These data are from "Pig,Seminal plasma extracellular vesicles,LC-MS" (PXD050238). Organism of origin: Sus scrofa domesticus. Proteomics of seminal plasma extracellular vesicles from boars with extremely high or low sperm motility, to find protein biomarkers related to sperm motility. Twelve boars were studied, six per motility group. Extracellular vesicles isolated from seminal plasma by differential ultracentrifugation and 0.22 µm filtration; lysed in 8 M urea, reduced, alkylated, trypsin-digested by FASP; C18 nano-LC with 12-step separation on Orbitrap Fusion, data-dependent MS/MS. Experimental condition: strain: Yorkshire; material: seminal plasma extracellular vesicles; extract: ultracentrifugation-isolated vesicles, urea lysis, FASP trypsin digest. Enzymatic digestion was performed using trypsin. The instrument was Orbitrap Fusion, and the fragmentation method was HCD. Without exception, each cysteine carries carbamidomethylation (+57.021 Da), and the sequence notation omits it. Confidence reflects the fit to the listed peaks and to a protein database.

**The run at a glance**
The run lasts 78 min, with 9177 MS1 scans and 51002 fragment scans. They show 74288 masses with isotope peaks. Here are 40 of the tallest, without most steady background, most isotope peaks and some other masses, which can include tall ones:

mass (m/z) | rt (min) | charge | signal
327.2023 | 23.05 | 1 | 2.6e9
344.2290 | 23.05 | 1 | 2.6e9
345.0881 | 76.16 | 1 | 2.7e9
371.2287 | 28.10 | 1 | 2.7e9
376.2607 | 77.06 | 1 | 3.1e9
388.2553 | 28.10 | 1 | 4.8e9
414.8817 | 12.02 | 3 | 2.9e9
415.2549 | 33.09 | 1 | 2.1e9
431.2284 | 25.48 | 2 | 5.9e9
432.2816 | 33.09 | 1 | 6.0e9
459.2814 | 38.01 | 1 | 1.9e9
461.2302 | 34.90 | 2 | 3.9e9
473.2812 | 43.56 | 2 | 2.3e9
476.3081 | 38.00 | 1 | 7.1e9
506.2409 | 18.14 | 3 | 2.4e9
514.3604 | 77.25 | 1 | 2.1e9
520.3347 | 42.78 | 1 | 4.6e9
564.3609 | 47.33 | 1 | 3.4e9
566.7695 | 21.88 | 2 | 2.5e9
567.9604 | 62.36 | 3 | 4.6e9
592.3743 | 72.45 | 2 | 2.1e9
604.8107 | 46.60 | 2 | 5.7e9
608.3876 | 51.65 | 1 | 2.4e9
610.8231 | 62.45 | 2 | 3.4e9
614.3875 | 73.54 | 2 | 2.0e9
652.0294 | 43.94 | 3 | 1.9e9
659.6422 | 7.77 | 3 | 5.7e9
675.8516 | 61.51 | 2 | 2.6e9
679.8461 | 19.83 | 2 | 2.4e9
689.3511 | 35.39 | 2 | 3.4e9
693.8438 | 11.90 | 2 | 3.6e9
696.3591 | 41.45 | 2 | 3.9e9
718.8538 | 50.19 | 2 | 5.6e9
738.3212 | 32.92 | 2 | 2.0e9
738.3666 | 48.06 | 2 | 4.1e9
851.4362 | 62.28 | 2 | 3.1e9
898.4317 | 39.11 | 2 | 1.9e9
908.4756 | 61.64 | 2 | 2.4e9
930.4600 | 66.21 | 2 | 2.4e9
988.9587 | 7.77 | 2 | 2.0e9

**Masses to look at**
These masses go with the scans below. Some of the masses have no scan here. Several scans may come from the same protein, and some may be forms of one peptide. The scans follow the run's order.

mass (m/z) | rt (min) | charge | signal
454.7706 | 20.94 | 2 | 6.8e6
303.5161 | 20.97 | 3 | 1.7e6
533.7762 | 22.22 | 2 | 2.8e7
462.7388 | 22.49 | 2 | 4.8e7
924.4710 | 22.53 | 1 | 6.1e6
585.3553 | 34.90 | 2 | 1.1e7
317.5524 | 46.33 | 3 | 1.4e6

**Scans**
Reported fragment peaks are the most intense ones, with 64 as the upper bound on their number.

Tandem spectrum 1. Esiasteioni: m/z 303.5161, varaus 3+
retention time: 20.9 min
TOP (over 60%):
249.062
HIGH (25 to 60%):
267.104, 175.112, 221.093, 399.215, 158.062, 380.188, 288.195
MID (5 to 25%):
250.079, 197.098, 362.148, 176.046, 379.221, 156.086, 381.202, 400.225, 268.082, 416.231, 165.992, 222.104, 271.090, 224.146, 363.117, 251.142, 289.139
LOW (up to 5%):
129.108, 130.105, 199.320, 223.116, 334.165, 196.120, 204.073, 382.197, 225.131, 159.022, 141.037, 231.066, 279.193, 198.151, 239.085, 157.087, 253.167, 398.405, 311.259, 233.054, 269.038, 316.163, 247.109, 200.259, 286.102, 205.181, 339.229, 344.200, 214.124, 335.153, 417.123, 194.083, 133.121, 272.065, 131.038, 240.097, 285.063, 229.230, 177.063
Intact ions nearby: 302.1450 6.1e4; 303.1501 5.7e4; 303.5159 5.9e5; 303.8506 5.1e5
Suggested sequence: EHLIQLR
Assignment confidence: probable
From: TBC1 domain family member 10A (TBC1D10A, A0A8D1QZX2)
Peak labels:
175.112  y1
288.195  y2
267.104  b2
380.188  b3

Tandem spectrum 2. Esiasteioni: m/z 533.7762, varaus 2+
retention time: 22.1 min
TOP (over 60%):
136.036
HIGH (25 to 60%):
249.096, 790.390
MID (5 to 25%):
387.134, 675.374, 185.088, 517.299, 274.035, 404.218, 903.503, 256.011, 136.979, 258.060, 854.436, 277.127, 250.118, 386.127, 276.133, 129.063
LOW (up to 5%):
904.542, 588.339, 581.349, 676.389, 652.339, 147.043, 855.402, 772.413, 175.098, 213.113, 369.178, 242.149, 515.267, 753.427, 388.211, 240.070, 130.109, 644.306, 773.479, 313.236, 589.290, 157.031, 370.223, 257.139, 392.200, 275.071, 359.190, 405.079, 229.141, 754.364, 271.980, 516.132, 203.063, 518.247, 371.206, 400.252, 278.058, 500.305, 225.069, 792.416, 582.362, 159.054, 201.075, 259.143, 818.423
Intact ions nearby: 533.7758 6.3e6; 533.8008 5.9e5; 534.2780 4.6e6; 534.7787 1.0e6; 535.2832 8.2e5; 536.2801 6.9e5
Suggested sequence: YLDSALQEK
Assignment confidence: confident
From: Chloride intracellular channel protein 3 (CLIC3, A0A287A988)
Peak labels:
404.218  y3
517.299  y4
588.339  y5
675.374  y6
790.390  y7
903.503  y8
259.143  b2-H2O
676.389  y6 iso1

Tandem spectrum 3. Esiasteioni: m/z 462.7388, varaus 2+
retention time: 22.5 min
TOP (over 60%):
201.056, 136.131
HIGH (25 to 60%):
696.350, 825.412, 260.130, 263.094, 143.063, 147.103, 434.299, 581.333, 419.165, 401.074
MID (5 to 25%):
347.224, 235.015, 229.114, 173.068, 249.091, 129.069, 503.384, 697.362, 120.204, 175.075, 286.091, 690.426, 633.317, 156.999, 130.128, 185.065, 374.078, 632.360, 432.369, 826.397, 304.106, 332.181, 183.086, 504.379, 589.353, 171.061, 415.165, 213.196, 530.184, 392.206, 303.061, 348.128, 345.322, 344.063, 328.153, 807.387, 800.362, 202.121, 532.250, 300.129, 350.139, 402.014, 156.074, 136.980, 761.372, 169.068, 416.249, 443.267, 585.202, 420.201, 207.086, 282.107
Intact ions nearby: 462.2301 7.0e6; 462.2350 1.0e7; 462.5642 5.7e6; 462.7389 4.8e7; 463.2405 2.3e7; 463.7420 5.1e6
Suggested sequence: VEDFSSIK
Assignment confidence: confident
From: GIPC PDZ domain containing family member 2 (GIPC2, A0A4X1UTB4)
Peak labels:
347.224  y3
581.333  y5
696.350  y6
825.412  y7
229.114  b2
416.249  y4-H2O
807.387  y7-H2O
697.362  y6 iso1

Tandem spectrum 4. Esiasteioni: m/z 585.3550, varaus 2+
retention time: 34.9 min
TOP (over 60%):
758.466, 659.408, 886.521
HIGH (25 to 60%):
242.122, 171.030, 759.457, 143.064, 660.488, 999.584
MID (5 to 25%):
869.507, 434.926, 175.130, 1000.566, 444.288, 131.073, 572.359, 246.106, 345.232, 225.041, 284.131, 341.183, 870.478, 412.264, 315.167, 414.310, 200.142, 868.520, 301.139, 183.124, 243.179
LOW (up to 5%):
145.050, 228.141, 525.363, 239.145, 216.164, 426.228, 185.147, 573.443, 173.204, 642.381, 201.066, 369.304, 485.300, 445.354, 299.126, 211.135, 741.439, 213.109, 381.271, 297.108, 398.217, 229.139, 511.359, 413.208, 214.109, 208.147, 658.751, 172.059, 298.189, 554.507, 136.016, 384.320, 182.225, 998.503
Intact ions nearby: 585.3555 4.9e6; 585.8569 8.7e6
Suggested sequence: AVIQVSQVVAR
Assignment confidence: confident
From: L-xylulose reductase (A0A8D0N5T7)
Peak labels:
345.232  y3
444.288  y4
572.359  y5
659.408  y6
758.466  y7
886.521  y8
999.584  y9
412.264  b4
229.139  y2-NH3
642.381  y6-NH3
741.439  y7-NH3
868.520  y8-H2O
869.507  y8-NH3
200.142  int. QV-CO
228.141  int. QV
315.167  int. QVS
759.457  y7 iso1

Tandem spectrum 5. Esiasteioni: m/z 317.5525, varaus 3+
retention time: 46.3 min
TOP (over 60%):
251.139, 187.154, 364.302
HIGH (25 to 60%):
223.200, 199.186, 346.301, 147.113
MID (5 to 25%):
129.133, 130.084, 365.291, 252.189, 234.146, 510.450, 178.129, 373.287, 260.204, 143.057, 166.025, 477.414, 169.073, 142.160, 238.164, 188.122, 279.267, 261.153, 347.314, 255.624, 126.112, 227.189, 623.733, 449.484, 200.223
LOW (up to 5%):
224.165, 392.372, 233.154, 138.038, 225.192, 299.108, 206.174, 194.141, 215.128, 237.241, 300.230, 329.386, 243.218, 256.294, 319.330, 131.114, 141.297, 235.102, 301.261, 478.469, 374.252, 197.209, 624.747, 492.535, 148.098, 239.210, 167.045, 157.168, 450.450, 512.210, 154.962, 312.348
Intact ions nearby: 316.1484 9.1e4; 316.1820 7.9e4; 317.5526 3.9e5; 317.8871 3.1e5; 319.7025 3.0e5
Suggested sequence: TLILHLLK
Assignment confidence: probable
From: ADAM metallopeptidase domain 7 (A0A8D1N3J4)
Peak labels:
147.113  y1
260.204  y2
373.287  y3
130.084  y1-NH3
300.230  a3

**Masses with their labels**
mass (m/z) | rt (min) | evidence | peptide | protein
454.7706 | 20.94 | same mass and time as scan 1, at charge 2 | EHLIQLR | TBC1D10A
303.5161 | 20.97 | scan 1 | EHLIQLR | TBC1D10A
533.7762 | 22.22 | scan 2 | YLDSALQEK | CLIC3
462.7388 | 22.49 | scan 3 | VEDFSSIK | GIPC2
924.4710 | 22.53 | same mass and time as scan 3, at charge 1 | VEDFSSIK | GIPC2
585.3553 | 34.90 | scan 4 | AVIQVSQVVAR | L-xylulose reductase (A0A8D0N5T7)
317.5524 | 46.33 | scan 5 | TLILHLLK | ADAM metallopeptidase domain 7 (A0A8D1N3J4)